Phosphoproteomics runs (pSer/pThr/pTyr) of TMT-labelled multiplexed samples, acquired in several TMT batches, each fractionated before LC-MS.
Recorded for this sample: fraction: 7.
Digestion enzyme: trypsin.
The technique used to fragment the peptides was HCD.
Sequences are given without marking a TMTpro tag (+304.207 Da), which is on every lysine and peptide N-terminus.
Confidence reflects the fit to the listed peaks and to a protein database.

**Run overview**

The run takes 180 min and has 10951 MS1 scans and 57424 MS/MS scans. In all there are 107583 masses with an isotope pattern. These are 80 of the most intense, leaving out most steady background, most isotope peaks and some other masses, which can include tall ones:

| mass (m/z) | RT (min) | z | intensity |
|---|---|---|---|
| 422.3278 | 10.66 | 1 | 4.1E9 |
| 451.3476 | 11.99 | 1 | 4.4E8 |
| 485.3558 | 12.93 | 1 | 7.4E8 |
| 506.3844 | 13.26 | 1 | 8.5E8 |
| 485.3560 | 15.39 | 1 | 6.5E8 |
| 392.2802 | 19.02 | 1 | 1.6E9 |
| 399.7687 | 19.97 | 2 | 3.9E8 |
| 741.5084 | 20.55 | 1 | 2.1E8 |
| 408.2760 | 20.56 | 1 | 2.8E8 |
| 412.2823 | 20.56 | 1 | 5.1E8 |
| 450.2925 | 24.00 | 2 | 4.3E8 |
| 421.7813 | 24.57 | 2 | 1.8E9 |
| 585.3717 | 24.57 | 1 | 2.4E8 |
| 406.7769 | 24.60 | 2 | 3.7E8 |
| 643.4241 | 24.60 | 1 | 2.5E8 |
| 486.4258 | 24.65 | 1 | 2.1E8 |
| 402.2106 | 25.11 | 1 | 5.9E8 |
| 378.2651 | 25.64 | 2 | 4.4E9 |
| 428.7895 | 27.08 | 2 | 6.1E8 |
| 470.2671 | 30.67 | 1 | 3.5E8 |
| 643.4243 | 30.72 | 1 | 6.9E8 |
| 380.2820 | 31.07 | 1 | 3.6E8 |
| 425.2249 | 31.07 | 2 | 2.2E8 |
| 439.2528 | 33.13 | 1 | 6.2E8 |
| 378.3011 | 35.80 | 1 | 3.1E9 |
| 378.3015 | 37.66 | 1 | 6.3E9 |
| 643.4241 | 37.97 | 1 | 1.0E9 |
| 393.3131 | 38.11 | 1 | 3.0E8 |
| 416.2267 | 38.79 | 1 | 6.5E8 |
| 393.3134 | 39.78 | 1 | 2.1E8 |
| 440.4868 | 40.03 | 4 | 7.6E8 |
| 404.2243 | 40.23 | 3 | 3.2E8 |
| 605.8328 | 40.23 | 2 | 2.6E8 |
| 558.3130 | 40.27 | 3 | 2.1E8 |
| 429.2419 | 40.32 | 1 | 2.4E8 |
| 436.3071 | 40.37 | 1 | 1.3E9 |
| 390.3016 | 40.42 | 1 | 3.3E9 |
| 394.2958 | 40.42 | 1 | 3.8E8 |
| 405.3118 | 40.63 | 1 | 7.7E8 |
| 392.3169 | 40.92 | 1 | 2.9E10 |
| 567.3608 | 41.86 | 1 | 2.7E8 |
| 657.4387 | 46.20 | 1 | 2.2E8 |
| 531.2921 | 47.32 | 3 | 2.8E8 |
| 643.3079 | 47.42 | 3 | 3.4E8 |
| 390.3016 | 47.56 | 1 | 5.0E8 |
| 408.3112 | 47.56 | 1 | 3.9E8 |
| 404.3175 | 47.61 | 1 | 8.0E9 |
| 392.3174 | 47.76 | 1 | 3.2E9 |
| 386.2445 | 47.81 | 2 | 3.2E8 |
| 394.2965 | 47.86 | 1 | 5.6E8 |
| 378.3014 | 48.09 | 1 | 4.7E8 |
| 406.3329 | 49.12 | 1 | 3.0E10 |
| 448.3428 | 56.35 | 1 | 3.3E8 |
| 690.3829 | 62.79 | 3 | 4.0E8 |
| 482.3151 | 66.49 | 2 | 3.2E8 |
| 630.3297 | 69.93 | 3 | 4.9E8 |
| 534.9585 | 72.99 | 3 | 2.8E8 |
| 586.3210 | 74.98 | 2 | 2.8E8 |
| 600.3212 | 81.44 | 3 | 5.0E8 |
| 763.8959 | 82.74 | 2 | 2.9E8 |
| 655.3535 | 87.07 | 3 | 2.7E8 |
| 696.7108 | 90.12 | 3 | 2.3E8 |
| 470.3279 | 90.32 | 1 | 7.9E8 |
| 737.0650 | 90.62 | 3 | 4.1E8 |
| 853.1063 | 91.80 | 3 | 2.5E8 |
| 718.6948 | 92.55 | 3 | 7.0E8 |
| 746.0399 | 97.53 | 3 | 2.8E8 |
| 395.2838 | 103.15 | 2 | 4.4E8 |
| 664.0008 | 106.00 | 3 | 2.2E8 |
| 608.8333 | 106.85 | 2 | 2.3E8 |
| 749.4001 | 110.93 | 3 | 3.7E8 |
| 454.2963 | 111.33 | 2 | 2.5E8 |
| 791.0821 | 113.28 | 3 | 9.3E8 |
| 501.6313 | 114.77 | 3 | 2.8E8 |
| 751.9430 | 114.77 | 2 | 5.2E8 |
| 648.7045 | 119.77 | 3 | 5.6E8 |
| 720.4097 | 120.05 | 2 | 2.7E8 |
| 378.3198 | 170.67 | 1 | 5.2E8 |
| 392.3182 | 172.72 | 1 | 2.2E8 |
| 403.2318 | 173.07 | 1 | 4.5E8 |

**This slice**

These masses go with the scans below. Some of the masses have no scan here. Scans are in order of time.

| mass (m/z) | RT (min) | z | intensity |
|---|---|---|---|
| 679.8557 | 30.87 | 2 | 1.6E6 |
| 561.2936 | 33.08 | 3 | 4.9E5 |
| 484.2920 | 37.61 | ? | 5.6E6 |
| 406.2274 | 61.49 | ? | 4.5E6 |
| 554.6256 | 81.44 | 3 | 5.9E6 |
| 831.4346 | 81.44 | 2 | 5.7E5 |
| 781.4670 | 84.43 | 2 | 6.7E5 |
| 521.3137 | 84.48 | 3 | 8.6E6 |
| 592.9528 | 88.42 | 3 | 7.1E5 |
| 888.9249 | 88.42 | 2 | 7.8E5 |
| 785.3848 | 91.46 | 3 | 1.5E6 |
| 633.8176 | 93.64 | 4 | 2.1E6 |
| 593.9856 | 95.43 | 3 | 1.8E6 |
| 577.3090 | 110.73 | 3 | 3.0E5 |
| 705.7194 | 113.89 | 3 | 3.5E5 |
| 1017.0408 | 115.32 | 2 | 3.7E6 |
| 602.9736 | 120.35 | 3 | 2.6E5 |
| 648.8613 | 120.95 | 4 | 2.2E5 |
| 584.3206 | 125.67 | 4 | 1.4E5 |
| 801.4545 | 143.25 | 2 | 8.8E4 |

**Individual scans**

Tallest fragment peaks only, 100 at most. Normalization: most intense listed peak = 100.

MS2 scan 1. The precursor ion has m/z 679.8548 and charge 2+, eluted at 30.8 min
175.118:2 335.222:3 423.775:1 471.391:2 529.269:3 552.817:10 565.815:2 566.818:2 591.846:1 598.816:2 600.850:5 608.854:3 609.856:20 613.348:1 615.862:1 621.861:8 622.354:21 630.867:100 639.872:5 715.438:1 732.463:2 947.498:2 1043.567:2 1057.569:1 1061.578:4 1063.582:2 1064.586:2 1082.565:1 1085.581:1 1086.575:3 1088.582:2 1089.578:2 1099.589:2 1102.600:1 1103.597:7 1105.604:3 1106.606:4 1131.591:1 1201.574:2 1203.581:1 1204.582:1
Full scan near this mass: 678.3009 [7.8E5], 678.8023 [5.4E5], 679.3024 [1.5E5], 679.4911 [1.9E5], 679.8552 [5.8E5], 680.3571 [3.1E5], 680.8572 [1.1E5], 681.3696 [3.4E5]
Suggested sequence: not identified

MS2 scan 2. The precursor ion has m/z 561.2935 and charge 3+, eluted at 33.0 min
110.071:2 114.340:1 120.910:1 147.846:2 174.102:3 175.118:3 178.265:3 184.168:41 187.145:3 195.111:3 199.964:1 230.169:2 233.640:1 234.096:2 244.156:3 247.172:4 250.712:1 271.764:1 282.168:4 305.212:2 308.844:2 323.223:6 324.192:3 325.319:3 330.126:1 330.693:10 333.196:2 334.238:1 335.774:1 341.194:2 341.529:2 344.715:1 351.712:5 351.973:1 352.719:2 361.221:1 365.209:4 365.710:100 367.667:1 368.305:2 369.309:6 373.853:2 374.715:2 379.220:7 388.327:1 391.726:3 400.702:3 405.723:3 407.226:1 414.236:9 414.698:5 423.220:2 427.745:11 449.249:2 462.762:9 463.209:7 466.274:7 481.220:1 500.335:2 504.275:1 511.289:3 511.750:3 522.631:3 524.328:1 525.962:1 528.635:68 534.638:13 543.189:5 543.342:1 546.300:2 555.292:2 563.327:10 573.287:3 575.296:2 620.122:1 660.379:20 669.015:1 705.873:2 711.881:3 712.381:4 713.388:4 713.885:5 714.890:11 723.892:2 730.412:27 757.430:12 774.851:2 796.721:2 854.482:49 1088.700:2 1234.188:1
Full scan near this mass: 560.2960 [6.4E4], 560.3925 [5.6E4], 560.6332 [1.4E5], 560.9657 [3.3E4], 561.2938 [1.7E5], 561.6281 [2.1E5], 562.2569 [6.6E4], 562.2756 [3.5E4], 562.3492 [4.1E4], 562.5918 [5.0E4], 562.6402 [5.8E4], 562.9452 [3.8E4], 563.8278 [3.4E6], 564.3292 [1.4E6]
Suggested sequence: REGT(+79.97)PPPPPPPR
P(correct): 99%
Assignments:
* 175.118 = y1+
* 195.111 = internal PP
* 233.640 = y4++
* 282.168 = y5++
* 305.212 = tag ion
* 324.192 = b3++
* 330.693 = y6++
* 365.710 = b4-H3PO4++
* 379.220 = y7++
* 414.236 = b5-H3PO4++
* 414.698 = b4++
* 427.745 = y8++
* 449.249 = y4-NH3+
* 462.762 = b6-H3PO4++
* 466.274 = y4+
* 511.289 = b7-H3PO4++
* 511.750 = b6++
* 528.635 = prec-H3PO4+++
* 546.300 = y5-NH3+
* 555.292 = prec-H2O+++
* 563.327 = y5+
* 660.379 = y6+
* 730.412 = b4-H3PO4+
* 757.430 = y7+
* 854.482 = y8+

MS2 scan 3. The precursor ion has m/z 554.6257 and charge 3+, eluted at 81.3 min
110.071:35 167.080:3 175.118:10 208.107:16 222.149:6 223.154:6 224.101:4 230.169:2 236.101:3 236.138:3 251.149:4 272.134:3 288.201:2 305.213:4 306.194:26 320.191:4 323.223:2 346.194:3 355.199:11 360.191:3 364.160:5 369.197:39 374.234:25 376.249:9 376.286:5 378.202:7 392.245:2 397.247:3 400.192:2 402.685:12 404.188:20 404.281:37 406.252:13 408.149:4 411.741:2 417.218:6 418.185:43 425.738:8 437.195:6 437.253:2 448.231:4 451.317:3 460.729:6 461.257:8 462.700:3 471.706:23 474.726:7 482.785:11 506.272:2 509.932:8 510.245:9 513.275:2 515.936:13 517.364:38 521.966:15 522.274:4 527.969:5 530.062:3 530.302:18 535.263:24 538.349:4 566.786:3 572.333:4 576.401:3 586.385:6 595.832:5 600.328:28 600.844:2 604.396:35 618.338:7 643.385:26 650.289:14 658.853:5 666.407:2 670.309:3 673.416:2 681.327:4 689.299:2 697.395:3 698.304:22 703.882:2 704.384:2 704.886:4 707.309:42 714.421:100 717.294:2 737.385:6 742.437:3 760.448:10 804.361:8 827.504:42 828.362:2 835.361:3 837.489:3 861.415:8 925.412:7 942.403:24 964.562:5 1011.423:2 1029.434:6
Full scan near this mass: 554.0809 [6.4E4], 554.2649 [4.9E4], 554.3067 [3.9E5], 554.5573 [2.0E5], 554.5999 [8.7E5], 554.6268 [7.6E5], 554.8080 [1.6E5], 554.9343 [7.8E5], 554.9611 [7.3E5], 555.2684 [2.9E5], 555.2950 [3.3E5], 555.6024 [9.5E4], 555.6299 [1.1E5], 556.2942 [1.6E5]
Suggested sequence: S(+79.97)PEHIAILQNR
P(correct): 98%
Assignments:
* 110.071 = H immonium
* 175.118 = y1+
* 223.154 = internal HI-CO
* 251.149 = internal HI
* 272.134 = y2-NH3+
* 305.213 = tag ion
* 364.160 = internal PEH
* 369.197 = b4-H3PO4++
* 400.192 = y3-NH3+
* 417.218 = y3+
* 418.185 = b4++
* 425.738 = b5-H3PO4++
* 461.257 = b6-H3PO4++
* 474.726 = b5++
* 482.785 = y8++
* 510.245 = b6++
* 513.275 = y4-NH3+
* 521.966 = prec-H3PO4+++
* 530.302 = y4+
* 566.786 = b7++
* 595.832 = y10++
* 600.328 = b3-H3PO4+
* 643.385 = y5+
* 670.309 = a3+
* 697.395 = y6-NH3+
* 698.304 = b3+
* 714.421 = y6+
* 737.385 = b4-H3PO4+
* 827.504 = y7+
* 835.361 = b4+
* 964.562 = y8+

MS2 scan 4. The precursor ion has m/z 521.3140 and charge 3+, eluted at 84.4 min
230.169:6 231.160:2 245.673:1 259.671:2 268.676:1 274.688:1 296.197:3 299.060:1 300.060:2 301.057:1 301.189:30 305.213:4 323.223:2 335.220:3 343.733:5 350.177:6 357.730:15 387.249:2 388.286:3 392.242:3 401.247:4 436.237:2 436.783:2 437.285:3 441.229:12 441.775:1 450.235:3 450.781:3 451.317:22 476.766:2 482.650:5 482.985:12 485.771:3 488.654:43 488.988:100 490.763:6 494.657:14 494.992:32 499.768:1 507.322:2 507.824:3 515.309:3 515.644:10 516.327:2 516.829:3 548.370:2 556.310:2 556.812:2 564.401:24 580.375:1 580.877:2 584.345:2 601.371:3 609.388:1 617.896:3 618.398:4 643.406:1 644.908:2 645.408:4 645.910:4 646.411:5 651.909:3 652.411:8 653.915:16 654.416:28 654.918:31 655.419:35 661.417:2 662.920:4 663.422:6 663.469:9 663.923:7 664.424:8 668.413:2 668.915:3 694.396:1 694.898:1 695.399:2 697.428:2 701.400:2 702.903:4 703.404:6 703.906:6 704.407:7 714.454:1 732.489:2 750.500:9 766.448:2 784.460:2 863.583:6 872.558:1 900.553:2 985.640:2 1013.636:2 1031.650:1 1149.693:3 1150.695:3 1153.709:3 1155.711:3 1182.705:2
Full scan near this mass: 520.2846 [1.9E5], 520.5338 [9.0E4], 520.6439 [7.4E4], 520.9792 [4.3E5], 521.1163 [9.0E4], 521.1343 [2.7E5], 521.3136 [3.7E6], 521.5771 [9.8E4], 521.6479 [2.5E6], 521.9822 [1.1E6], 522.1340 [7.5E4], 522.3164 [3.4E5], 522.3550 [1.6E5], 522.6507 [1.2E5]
Suggested sequence: RGT(+79.97)LSVLK
P(correct): 99%
Assignments:
* 231.160 = b1++
* 259.671 = b2++
* 301.189 = b3-H3PO4++
* 305.213 = tag ion
* 350.177 = b3++
* 357.730 = b4-H3PO4++
* 401.247 = b5-H3PO4++
* 441.229 = b5-H2O++
* 450.235 = b5++
* 450.781 = b6-H3PO4++
* 451.317 = y1+
* 488.654 = prec-H3PO4+++
* 490.763 = b6-H2O++
* 499.768 = b6++
* 507.322 = b7-H3PO4++
* 507.824 = b7-H3PO4++ M+1
* 515.309 = prec-H2O+++
* 556.310 = b7++
* 556.812 = b7++ M+1
* 564.401 = y2+
* 601.371 = b3-H3PO4+
* 663.469 = y3+
* 714.454 = b4-H3PO4+
* 732.489 = y4-H2O+
* 750.500 = y4+
* 863.583 = y5+
* 900.553 = b6-H3PO4+
* 1013.636 = b7-H3PO4+

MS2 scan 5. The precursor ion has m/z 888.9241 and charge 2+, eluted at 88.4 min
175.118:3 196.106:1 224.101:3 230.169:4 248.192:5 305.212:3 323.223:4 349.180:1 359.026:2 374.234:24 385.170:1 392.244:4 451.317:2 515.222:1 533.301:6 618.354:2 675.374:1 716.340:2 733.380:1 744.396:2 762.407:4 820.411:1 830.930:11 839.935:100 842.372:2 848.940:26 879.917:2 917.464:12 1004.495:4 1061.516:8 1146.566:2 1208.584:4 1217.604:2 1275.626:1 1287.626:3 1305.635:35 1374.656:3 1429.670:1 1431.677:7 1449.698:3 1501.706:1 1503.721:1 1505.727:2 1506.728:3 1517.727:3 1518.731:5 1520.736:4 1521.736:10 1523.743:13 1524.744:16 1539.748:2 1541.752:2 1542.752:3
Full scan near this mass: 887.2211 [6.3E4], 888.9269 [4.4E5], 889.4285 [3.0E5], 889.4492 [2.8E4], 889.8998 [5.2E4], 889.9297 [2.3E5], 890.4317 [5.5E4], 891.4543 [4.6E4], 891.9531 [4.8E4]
Suggested sequence: S(+79.97)PFGSPSAEALSSR
P(correct): 99%
Assignments:
* 175.118 = y1+
* 305.212 = tag ion
* 349.180 = y3+
* 385.170 = internal PSAE
* 533.301 = y5+
* 618.354 = b3-H3PO4+
* 675.374 = b4-H3PO4+
* 733.380 = y7+
* 762.407 = b5-H3PO4+
* 820.411 = y8+
* 839.935 = prec-H3PO4++
* 842.372 = b5-H2O+
* 879.917 = prec-H2O++
* 917.464 = y9+
* 1004.495 = y10+
* 1061.516 = y11+
* 1146.566 = b9-H3PO4+
* 1208.584 = y12+
* 1217.604 = b10-H3PO4+
* 1287.626 = y13-H2O+
* 1305.635 = y13+

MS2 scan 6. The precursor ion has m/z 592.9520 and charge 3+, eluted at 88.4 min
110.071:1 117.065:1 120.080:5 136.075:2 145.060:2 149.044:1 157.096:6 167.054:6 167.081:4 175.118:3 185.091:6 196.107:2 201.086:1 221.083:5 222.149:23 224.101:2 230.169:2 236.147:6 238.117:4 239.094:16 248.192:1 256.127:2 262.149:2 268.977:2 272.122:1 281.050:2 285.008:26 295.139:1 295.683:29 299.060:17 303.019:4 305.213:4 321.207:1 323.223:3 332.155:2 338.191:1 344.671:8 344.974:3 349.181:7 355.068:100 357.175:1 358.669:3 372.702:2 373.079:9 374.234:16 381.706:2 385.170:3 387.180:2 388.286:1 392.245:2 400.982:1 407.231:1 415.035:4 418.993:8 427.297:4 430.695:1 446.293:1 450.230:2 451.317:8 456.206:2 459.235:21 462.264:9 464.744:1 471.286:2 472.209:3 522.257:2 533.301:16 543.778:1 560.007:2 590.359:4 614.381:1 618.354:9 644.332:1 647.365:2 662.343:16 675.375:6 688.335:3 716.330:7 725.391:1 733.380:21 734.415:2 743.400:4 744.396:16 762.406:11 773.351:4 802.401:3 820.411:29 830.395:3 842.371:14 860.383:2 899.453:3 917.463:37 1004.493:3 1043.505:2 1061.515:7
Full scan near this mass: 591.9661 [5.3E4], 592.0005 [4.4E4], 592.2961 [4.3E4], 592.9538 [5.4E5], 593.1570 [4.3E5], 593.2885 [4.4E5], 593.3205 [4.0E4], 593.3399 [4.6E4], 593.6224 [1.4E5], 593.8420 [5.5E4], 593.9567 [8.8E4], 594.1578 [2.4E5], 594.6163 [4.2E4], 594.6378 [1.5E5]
The same neutral mass as scan 5, at another charge and at about the same time. Recurring here: that scan's y1+, y3+, y5+, y7+, y8+, y9+, y10+ and y11+.
Suggested sequence: S(+79.97)PFGSPSAEALSSR
P(correct): 99%
Assignments:
* 120.080 = F immonium
* 175.118 = y1+
* 238.117 = internal PSA-H2O
* 256.127 = internal PSA
* 262.149 = y2+
* 272.122 = internal SPS
* 305.213 = tag ion
* 332.155 = y3-NH3+
* 349.181 = y3+
* 385.170 = internal PSAE
* 450.230 = y9-H2O++
* 456.206 = internal PSAEA
* 459.235 = y9++
* 462.264 = y4+
* 471.286 = b2-H3PO4+
* 472.209 = b1+
* 522.257 = y11-H2O++
* 533.301 = y5+
* 618.354 = b3-H3PO4+
* 644.332 = y6-H2O+
* 662.343 = y6+
* 675.375 = b4-H3PO4+
* 688.335 = a3+
* 716.330 = b3+
* 733.380 = y7+
* 762.406 = b5-H3PO4+
* 773.351 = b4+
* 802.401 = y8-H2O+
* 820.411 = y8+
* 842.371 = b5-H2O+
* 860.383 = b5+
* 899.453 = y9-H2O+
* 917.463 = y9+
* 1004.493 = y10+
* 1043.505 = y11-H2O+
* 1061.515 = y11+

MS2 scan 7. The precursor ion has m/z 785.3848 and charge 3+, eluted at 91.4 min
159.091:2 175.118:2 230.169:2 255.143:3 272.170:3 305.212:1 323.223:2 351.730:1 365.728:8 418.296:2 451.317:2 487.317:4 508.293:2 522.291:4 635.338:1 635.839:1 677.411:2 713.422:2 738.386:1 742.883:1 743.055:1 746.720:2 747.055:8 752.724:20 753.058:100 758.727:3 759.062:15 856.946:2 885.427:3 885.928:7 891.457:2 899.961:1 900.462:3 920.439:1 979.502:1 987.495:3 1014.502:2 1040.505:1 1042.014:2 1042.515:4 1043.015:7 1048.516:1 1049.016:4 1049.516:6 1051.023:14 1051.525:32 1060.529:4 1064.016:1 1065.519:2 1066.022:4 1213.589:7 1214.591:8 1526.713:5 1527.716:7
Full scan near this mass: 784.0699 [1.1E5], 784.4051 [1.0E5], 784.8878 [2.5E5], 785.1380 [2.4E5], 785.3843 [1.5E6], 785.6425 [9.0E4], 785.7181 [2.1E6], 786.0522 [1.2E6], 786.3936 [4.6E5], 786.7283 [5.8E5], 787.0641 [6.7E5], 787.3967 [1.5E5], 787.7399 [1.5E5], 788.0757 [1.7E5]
Suggested sequence: LS(+79.97)SRPSEPETNLNSWPR
P(correct): 95%
Assignments:
* 159.091 = W immonium
* 175.118 = y1+
* 255.143 = y2-NH3+
* 272.170 = y2+
* 305.212 = tag ion
* 365.728 = b4-H3PO4++
* 418.296 = b1+
* 487.317 = b2-H3PO4+
* 522.291 = b7-H3PO4++
* 635.338 = b9-H3PO4++
* 635.839 = b9-H3PO4++ M+1
* 742.883 = b11-H3PO4++
* 752.724 = prec-H3PO4+++
* 885.427 = y15++
* 885.928 = y15++ M+1
* 899.961 = b14-H3PO4++
* 900.462 = b14-H3PO4++ M+1
* 987.495 = y8+
* 1213.589 = y10+
* 1214.591 = y10+ M+1
* 1526.713 = y13+
* 1527.716 = y13+ M+1

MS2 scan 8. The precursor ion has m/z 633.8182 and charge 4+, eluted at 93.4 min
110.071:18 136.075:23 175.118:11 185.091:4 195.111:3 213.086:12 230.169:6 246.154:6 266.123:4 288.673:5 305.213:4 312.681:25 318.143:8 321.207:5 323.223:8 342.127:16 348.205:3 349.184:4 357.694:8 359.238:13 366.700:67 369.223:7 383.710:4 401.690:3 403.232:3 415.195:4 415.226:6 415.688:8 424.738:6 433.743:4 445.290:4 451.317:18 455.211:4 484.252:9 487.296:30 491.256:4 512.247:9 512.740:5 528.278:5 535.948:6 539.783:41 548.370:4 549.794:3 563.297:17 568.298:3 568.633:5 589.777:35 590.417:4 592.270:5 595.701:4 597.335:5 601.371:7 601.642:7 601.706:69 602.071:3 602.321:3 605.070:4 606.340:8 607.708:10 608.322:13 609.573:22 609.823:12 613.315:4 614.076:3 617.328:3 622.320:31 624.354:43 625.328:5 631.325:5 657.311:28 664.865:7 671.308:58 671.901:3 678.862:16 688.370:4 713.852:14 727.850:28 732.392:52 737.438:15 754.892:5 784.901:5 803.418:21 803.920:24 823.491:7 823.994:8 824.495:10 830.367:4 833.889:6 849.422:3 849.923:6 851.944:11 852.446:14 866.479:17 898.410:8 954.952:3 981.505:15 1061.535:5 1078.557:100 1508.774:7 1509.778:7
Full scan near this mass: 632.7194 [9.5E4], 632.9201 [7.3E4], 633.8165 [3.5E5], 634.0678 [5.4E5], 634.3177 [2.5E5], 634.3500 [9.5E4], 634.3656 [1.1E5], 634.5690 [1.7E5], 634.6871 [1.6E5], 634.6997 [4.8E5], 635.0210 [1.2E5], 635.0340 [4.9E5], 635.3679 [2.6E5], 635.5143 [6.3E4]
Suggested sequence: DRSS(+79.97)PPPGYIPDELHQIAR
P(correct): 80%
Could also be: DRS(+79.97)SPPPGYIPDELHQIAR 15%
The peaks do not settle the modification site.
Assignments (top candidate):
* 110.071 = H immonium
* 136.075 = Y immonium
* 175.118 = y1+
* 185.091 = internal PD-CO
* 195.111 = internal PP
* 213.086 = internal PD
* 246.154 = y2+
* 266.123 = internal HQ
* 288.673 = b2++
* 305.213 = tag ion
* 312.681 = y5++
* 318.143 = internal PGY
* 342.127 = internal PDE
* 349.184 = internal PPPG
* 359.238 = y3+
* 366.700 = b4-H3PO4++
* 369.223 = y6++
* 415.195 = internal PPGY
* 415.226 = b5-H3PO4++
* 415.688 = b4++
* 424.738 = y7-H2O++
* 433.743 = y7++
* 455.211 = b5-H2O++
* 487.296 = y4+
* 491.256 = y8++
* 512.247 = internal PPPGY
* 512.740 = b6++
* 528.278 = internal PPGYI
* 535.948 = y14+++
* 539.783 = y9++
* 568.298 = y15+++
* 568.633 = y15+++ M+1
* 589.777 = b8++
* 592.270 = internal PDELH
* 622.320 = b9-H3PO4++
* 624.354 = y5+
* 625.328 = internal PPPGYI
* 671.308 = b9++
* 678.862 = b10-H3PO4++
* 727.850 = b10++
* 732.392 = b4-H3PO4+
* 737.438 = y6+
* 754.892 = y13++
* 784.901 = b12-H3PO4++
* 803.418 = y14++
* 803.920 = y14++ M+1
* 830.367 = b4+
* 833.889 = b12++
* 849.422 = b13-H3PO4++
* 851.944 = y15++
* 852.446 = y15++ M+1
* 866.479 = y7+
* 898.410 = b13++
* 954.952 = b14++
* 981.505 = y8+
* 1061.535 = y9-NH3+
* 1078.557 = y9+
* 1508.774 = y13+
* 1509.778 = y13+ M+1

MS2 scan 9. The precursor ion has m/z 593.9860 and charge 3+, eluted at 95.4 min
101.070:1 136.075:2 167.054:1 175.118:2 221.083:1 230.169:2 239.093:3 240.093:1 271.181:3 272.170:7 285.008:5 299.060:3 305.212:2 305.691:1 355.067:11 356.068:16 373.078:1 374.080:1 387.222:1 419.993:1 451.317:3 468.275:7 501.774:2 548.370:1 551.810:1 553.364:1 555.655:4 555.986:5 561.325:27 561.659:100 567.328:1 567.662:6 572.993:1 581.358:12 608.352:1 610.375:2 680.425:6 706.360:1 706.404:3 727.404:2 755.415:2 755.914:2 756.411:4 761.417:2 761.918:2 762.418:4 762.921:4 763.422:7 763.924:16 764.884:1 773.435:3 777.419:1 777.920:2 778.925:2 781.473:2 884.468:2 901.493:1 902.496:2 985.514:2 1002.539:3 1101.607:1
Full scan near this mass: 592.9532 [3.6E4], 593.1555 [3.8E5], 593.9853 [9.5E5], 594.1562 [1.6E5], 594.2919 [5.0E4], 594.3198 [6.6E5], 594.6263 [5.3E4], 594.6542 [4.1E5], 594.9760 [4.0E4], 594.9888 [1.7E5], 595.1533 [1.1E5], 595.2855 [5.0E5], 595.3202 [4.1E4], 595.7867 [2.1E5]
Suggested sequence: YIVTQYS(+79.97)LRPR
P(correct): 99%
Assignments:
* 101.070 = Q immonium
* 136.075 = Y immonium
* 175.118 = y1+
* 271.181 = y4++
* 272.170 = y2+
* 305.212 = tag ion
* 305.691 = y5-H3PO4++
* 387.222 = y6-H3PO4++
* 468.275 = b1+
* 501.774 = y8-H3PO4++
* 553.364 = a2+
* 561.325 = prec-H3PO4+++
* 581.358 = b2+
* 610.375 = y5-H3PO4+
* 680.425 = b3+
* 773.435 = y6-H3PO4+
* 781.473 = b4+
* 901.493 = y7-H3PO4+
* 902.496 = y7-H3PO4+ M+1
* 1002.539 = y8-H3PO4+
* 1101.607 = y9-H3PO4+

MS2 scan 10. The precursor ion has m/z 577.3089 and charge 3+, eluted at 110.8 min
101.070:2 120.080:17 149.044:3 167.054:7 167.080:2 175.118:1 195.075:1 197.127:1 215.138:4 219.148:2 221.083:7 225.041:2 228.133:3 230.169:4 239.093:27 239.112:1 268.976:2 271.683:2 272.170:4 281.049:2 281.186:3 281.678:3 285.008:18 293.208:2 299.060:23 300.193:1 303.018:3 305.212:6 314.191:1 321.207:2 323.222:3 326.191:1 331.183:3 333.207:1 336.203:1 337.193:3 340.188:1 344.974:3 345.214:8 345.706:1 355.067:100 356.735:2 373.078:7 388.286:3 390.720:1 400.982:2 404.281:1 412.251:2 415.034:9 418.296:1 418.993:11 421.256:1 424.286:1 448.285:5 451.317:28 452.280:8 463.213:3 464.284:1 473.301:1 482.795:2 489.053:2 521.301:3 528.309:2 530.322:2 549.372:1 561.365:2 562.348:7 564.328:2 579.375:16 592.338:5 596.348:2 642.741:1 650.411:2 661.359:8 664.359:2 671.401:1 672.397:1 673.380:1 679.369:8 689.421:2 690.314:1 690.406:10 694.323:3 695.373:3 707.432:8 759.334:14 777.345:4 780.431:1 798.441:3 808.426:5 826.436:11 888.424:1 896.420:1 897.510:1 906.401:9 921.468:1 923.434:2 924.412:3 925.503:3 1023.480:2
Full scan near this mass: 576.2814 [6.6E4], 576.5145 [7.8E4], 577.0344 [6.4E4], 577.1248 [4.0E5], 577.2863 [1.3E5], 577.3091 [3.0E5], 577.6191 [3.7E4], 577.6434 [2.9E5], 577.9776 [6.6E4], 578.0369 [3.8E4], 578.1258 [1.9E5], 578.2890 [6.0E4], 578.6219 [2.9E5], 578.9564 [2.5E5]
Suggested sequence: FS(+79.97)ASFVQQK
P(correct): 99%
Assignments:
* 101.070 = Q immonium
* 120.080 = F immonium
* 281.678 = y2-NH3++
* 305.212 = tag ion
* 345.706 = y3-NH3++
* 424.286 = a1+
* 451.317 = y1+
* 452.280 = b1+
* 521.301 = b2-H3PO4+
* 561.365 = y2-H2O+
* 562.348 = y2-NH3+
* 579.375 = y2+
* 592.338 = b3-H3PO4+
* 679.369 = b4-H3PO4+
* 689.421 = y3-H2O+
* 690.314 = b3+
* 690.406 = y3-NH3+
* 707.432 = y3+
* 759.334 = b4-H2O+
* 777.345 = b4+
* 826.436 = b5-H3PO4+
* 896.420 = a5+
* 906.401 = b5-H2O+
* 924.412 = b5+
* 925.503 = b6-H3PO4+
* 1023.480 = b6+

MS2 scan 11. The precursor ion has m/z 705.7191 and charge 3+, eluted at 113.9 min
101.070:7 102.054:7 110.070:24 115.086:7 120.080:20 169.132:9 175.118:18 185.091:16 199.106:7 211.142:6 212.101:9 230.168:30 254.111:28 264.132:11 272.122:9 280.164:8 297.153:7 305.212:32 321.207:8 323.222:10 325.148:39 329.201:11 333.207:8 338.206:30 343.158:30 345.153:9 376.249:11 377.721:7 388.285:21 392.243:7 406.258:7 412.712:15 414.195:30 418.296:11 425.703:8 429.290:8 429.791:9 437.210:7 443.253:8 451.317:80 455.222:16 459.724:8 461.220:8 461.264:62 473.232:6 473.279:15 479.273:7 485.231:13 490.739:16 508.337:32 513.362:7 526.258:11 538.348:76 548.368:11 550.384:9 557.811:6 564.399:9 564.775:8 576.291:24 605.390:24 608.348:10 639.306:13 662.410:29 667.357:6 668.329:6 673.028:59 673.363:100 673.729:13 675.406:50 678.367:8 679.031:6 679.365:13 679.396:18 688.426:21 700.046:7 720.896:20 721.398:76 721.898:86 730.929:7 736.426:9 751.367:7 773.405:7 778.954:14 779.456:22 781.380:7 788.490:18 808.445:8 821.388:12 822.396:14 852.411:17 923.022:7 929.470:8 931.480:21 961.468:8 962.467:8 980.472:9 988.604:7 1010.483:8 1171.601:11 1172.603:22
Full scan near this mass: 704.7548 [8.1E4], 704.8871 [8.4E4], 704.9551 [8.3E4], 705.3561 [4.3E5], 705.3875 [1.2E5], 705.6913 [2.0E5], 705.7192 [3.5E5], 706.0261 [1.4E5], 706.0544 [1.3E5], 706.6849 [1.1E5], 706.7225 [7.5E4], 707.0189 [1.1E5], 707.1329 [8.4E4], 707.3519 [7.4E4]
Suggested sequence: SS(+79.97)PPVQFSLLHSK
P(correct): 95%
Assignments:
* 101.070 = Q immonium
* 110.070 = H immonium
* 120.080 = F immonium
* 305.212 = tag ion
* 329.201 = y3-H2O++
* 338.206 = y3++
* 392.243 = b1+
* 451.317 = y1+
* 461.264 = b2-H3PO4+
* 538.348 = y2+
* 675.406 = y3+
* 700.046 = prec-NH3+++
* 778.954 = y11++
* 779.456 = y11++ M+1
* 788.490 = y4+
* 852.411 = b5+
* 962.467 = b6-H2O+
* 980.472 = b6+
* 988.604 = y6+

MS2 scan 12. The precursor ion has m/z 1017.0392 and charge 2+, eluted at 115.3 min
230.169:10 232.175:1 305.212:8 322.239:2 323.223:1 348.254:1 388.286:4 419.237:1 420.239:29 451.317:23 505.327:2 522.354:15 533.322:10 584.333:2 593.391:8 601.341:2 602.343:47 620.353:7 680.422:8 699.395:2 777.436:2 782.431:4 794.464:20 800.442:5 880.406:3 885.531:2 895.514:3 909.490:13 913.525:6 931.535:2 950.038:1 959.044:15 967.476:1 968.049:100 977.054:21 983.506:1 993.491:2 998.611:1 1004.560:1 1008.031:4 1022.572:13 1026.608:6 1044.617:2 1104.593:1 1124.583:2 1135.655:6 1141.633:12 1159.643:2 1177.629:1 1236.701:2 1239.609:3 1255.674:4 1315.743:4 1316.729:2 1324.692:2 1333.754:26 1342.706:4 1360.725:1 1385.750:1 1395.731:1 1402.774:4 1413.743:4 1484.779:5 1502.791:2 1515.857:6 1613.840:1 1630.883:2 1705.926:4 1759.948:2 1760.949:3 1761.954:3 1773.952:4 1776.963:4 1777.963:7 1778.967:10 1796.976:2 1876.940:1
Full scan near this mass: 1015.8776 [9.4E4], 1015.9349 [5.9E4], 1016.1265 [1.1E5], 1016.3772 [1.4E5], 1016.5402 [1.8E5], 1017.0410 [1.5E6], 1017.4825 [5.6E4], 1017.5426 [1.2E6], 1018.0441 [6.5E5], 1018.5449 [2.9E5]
Suggested sequence: DLS(+79.97)PTLLDNSAAK
P(correct): 50%
Could also be: DLS(+79.97)PTLIDNSAAK 50%
These differ only by I and L, which have the same mass.
Assignments (top candidate):
* 305.212 = tag ion
* 420.239 = b1+
* 451.317 = y1+
* 505.327 = a2+
* 522.354 = y2+
* 533.322 = b2+
* 593.391 = y3+
* 602.343 = b3-H3PO4+
* 680.422 = y4+
* 699.395 = b4-H3PO4+
* 777.436 = y5-NH3+
* 794.464 = y5+
* 800.442 = b5-H3PO4+
* 880.406 = b5-H2O+
* 909.490 = y6+
* 913.525 = b6-H3PO4+
* 968.049 = prec-H3PO4++
* 993.491 = b6-H2O+
* 1004.560 = y7-H2O+
* 1008.031 = prec-H2O++
* 1022.572 = y7+
* 1026.608 = b7-H3PO4+
* 1124.583 = b7+
* 1135.655 = y8+
* 1141.633 = b8-H3PO4+
* 1236.701 = y9+
* 1239.609 = b8+
* 1255.674 = b9-H3PO4+
* 1315.743 = y10-H2O+
* 1316.729 = y10-NH3+
* 1333.754 = y10+
* 1342.706 = b10-H3PO4+
* 1402.774 = y11-H3PO4+
* 1413.743 = b11-H3PO4+
* 1484.779 = b12-H3PO4+
* 1515.857 = y12-H3PO4+
* 1613.840 = y12+

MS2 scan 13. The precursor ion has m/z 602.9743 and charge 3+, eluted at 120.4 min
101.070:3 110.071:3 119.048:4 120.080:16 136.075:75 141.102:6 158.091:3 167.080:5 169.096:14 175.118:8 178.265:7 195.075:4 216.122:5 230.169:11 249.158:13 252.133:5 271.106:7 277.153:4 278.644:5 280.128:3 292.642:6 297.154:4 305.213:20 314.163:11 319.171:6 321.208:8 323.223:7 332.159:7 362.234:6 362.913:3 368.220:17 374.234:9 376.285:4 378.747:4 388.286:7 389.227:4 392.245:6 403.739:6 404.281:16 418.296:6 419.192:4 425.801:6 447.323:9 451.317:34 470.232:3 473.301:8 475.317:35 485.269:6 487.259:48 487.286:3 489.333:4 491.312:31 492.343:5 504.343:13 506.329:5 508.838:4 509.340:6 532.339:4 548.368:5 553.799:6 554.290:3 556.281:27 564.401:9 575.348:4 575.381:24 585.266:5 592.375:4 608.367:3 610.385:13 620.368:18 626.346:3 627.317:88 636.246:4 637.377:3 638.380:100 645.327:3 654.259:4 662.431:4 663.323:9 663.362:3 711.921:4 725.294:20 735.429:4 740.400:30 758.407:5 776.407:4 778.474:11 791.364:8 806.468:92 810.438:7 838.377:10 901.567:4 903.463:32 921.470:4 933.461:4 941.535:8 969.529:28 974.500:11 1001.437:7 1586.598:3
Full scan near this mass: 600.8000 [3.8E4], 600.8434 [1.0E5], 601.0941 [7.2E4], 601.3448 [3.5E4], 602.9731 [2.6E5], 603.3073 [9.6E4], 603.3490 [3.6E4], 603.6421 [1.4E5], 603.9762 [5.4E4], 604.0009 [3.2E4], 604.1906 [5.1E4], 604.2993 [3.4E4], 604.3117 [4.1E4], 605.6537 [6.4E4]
Suggested sequence: VSFPAYLAS(+79.97)PAGSR
P(correct): 99%
Assignments:
* 120.080 = F immonium
* 136.075 = Y immonium
* 141.102 = internal PA-CO
* 158.091 = y1-NH3+
* 169.096 = internal PA
* 175.118 = y1+
* 249.158 = internal YL-CO
* 277.153 = internal YL
* 278.644 = y6-H3PO4++
* 305.213 = tag ion
* 314.163 = y7-H3PO4++
* 319.171 = y3+
* 332.159 = internal SFP
* 376.285 = a1+
* 404.281 = b1+
* 470.232 = y5-NH3+
* 473.301 = b2-H2O+
* 487.259 = y5+
* 491.312 = b2+
* 556.281 = y6-H3PO4+
* 585.266 = y11++
* 610.385 = a3+
* 620.368 = b3-H2O+
* 627.317 = y7-H3PO4+
* 636.246 = y6-H2O+
* 638.380 = b3+
* 654.259 = y6+
* 725.294 = y7+
* 735.429 = b4+
* 740.400 = y8-H3PO4+
* 778.474 = a5+
* 806.468 = b5+
* 838.377 = y8+
* 903.463 = y9-H3PO4+
* 941.535 = a6+
* 969.529 = b6+
* 974.500 = y10-H3PO4+
* 1001.437 = y9+

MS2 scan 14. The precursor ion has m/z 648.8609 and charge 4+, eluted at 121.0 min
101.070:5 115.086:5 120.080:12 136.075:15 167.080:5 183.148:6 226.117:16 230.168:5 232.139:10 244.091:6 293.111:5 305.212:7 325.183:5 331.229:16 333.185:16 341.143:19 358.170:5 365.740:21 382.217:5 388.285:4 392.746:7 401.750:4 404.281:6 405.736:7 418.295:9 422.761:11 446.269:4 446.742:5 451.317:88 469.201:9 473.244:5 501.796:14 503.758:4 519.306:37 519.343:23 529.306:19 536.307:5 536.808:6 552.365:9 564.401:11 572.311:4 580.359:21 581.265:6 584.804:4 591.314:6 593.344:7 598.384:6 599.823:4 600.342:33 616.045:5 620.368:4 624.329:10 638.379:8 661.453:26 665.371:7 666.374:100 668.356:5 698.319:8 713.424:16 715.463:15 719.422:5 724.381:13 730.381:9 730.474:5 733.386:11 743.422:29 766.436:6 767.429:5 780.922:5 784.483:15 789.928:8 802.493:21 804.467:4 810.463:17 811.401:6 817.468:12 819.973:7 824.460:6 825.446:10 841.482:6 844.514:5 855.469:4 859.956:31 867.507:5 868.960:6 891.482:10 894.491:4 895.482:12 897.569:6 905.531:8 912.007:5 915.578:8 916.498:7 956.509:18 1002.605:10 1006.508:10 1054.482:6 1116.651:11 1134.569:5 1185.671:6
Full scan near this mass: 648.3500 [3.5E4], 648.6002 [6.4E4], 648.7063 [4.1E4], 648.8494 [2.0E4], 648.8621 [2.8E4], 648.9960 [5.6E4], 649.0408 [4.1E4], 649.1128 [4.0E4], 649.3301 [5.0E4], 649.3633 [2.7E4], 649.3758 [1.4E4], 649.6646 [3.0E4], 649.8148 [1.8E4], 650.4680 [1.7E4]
Suggested sequence: QTITS(+79.97)PRPISIASIYEK
P(correct): 40%
Could also be: QT(+79.97)ITSPRPISIASIYEK 35%; QTIT(+79.97)SPRPISIASIYEK 10%; QTITSPRPIS(+79.97)IASIYEK 5%
The peaks do not settle the modification site.
Assignments (top candidate):
* 101.070 = Q immonium
* 136.075 = Y immonium
* 305.212 = tag ion
* 451.317 = y1+
* 580.359 = y2+
* 584.804 = b7++
* 624.329 = b8-H2O++
* 724.381 = b10-H2O++
* 733.386 = b10++
* 743.422 = y3+
* 780.922 = b11-H2O++
* 789.928 = b11++
* 817.468 = b5-H3PO4+
* 819.973 = b13-H3PO4++
* 825.446 = b12++
* 859.956 = b13-H2O++
* 868.960 = b13++
* 916.498 = b14-H2O++

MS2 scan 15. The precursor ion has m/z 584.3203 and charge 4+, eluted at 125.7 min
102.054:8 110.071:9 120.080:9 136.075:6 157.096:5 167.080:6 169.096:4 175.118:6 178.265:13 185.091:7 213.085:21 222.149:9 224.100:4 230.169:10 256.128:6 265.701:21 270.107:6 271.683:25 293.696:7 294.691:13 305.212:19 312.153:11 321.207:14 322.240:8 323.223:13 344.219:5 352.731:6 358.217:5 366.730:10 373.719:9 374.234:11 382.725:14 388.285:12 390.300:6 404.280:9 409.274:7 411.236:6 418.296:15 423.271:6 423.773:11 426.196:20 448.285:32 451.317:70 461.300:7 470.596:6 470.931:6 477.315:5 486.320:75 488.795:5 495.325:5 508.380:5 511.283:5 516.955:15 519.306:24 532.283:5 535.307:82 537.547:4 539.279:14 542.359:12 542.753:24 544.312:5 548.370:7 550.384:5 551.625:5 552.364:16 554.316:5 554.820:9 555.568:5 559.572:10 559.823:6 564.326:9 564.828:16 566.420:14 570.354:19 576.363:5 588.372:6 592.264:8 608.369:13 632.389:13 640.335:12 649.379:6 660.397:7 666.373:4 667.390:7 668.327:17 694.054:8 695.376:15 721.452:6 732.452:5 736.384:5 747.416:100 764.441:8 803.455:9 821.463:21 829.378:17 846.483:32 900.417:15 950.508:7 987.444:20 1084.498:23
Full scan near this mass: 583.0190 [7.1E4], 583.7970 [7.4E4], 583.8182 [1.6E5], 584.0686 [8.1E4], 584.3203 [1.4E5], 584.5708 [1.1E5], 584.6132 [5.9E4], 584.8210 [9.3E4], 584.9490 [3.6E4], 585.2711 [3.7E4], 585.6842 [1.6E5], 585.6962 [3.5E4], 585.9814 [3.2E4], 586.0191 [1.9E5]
Suggested sequence: VDIDVPDVNIEGPDTK
P(correct): 99%
Assignments:
* 102.054 = E immonium
* 270.107 = internal GPD
* 305.212 = tag ion
* 312.153 = internal DVP
* 373.719 = y4-H2O++
* 382.725 = y4++
* 404.280 = b1+
* 411.236 = y5++
* 426.196 = internal PDVN
* 451.317 = y1+
* 519.306 = b2+
* 539.279 = internal PDVNI
* 552.364 = y2+
* 632.389 = b3+
* 649.379 = y3-H2O+
* 667.390 = y3+
* 736.384 = y11-NH3++
* 747.416 = b4+
* 764.441 = y4+
* 803.455 = y5-H2O+
* 821.463 = y5+
* 846.483 = b5+
* 950.508 = y6+

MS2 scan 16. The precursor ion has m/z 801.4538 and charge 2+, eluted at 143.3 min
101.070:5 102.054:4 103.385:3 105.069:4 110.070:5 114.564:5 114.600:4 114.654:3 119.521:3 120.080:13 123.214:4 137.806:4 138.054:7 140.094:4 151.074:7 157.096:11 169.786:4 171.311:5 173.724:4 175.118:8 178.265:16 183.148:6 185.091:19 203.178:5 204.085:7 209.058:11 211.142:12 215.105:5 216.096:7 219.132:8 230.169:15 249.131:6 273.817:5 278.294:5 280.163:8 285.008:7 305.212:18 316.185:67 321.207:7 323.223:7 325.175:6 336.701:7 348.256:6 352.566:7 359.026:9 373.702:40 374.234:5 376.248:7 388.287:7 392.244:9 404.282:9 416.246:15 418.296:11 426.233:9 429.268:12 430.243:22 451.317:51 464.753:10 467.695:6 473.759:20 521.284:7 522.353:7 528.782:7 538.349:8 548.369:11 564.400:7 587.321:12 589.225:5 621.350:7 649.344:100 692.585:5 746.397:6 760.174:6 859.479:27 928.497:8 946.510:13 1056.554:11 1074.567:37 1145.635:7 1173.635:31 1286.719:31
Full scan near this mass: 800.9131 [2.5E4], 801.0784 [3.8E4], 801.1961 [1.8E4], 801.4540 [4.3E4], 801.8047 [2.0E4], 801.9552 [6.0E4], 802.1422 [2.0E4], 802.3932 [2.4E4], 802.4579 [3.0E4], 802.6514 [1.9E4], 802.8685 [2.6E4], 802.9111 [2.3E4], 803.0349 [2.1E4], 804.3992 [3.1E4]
Suggested sequence: SEQPLSQVLPSL
P(correct): 99%
Assignments:
* 101.070 = Q immonium
* 102.054 = E immonium
* 219.132 = y2+
* 305.212 = tag ion
* 316.185 = y3+
* 392.244 = b1+
* 426.233 = internal QPLS
* 429.268 = y4+
* 521.284 = b2+
* 621.350 = a3+
* 649.344 = b3+
* 746.397 = b4+
* 859.479 = b5+
* 928.497 = b6-H2O+
* 946.510 = b6+
* 1056.554 = b7-H2O+
* 1074.567 = b7+
* 1145.635 = a8+
* 1173.635 = b8+
* 1286.719 = b9+

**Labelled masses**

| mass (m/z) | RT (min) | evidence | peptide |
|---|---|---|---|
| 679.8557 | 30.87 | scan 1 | unknown |
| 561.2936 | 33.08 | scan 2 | REGT(+79.97)PPPPPPPR |
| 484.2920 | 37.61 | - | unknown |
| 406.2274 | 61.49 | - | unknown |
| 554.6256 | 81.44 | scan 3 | S(+79.97)PEHIAILQNR |
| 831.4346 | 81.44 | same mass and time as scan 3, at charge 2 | S(+79.97)PEHIAILQNR |
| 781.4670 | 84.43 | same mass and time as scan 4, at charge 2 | RGT(+79.97)LSVLK |
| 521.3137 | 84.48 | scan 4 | RGT(+79.97)LSVLK |
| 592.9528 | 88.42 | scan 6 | S(+79.97)PFGSPSAEALSSR |
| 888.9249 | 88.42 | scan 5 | S(+79.97)PFGSPSAEALSSR |
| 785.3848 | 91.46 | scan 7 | LS(+79.97)SRPSEPETNLNSWPR |
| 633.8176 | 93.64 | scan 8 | DRSS(+79.97)PPPGYIPDELHQIAR (site uncertain) |
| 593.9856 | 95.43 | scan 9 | YIVTQYS(+79.97)LRPR |
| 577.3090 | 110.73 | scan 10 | FS(+79.97)ASFVQQK |
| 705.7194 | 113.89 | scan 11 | SS(+79.97)PPVQFSLLHSK |
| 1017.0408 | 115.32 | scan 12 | DLS(+79.97)PTLLDNSAAK (I or L uncertain) |
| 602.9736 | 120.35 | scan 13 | VSFPAYLAS(+79.97)PAGSR |
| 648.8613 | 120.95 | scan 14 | QTITS(+79.97)PRPISIASIYEK (site uncertain) |
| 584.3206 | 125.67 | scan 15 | VDIDVPDVNIEGPDTK |
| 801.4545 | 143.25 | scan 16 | SEQPLSQVLPSL |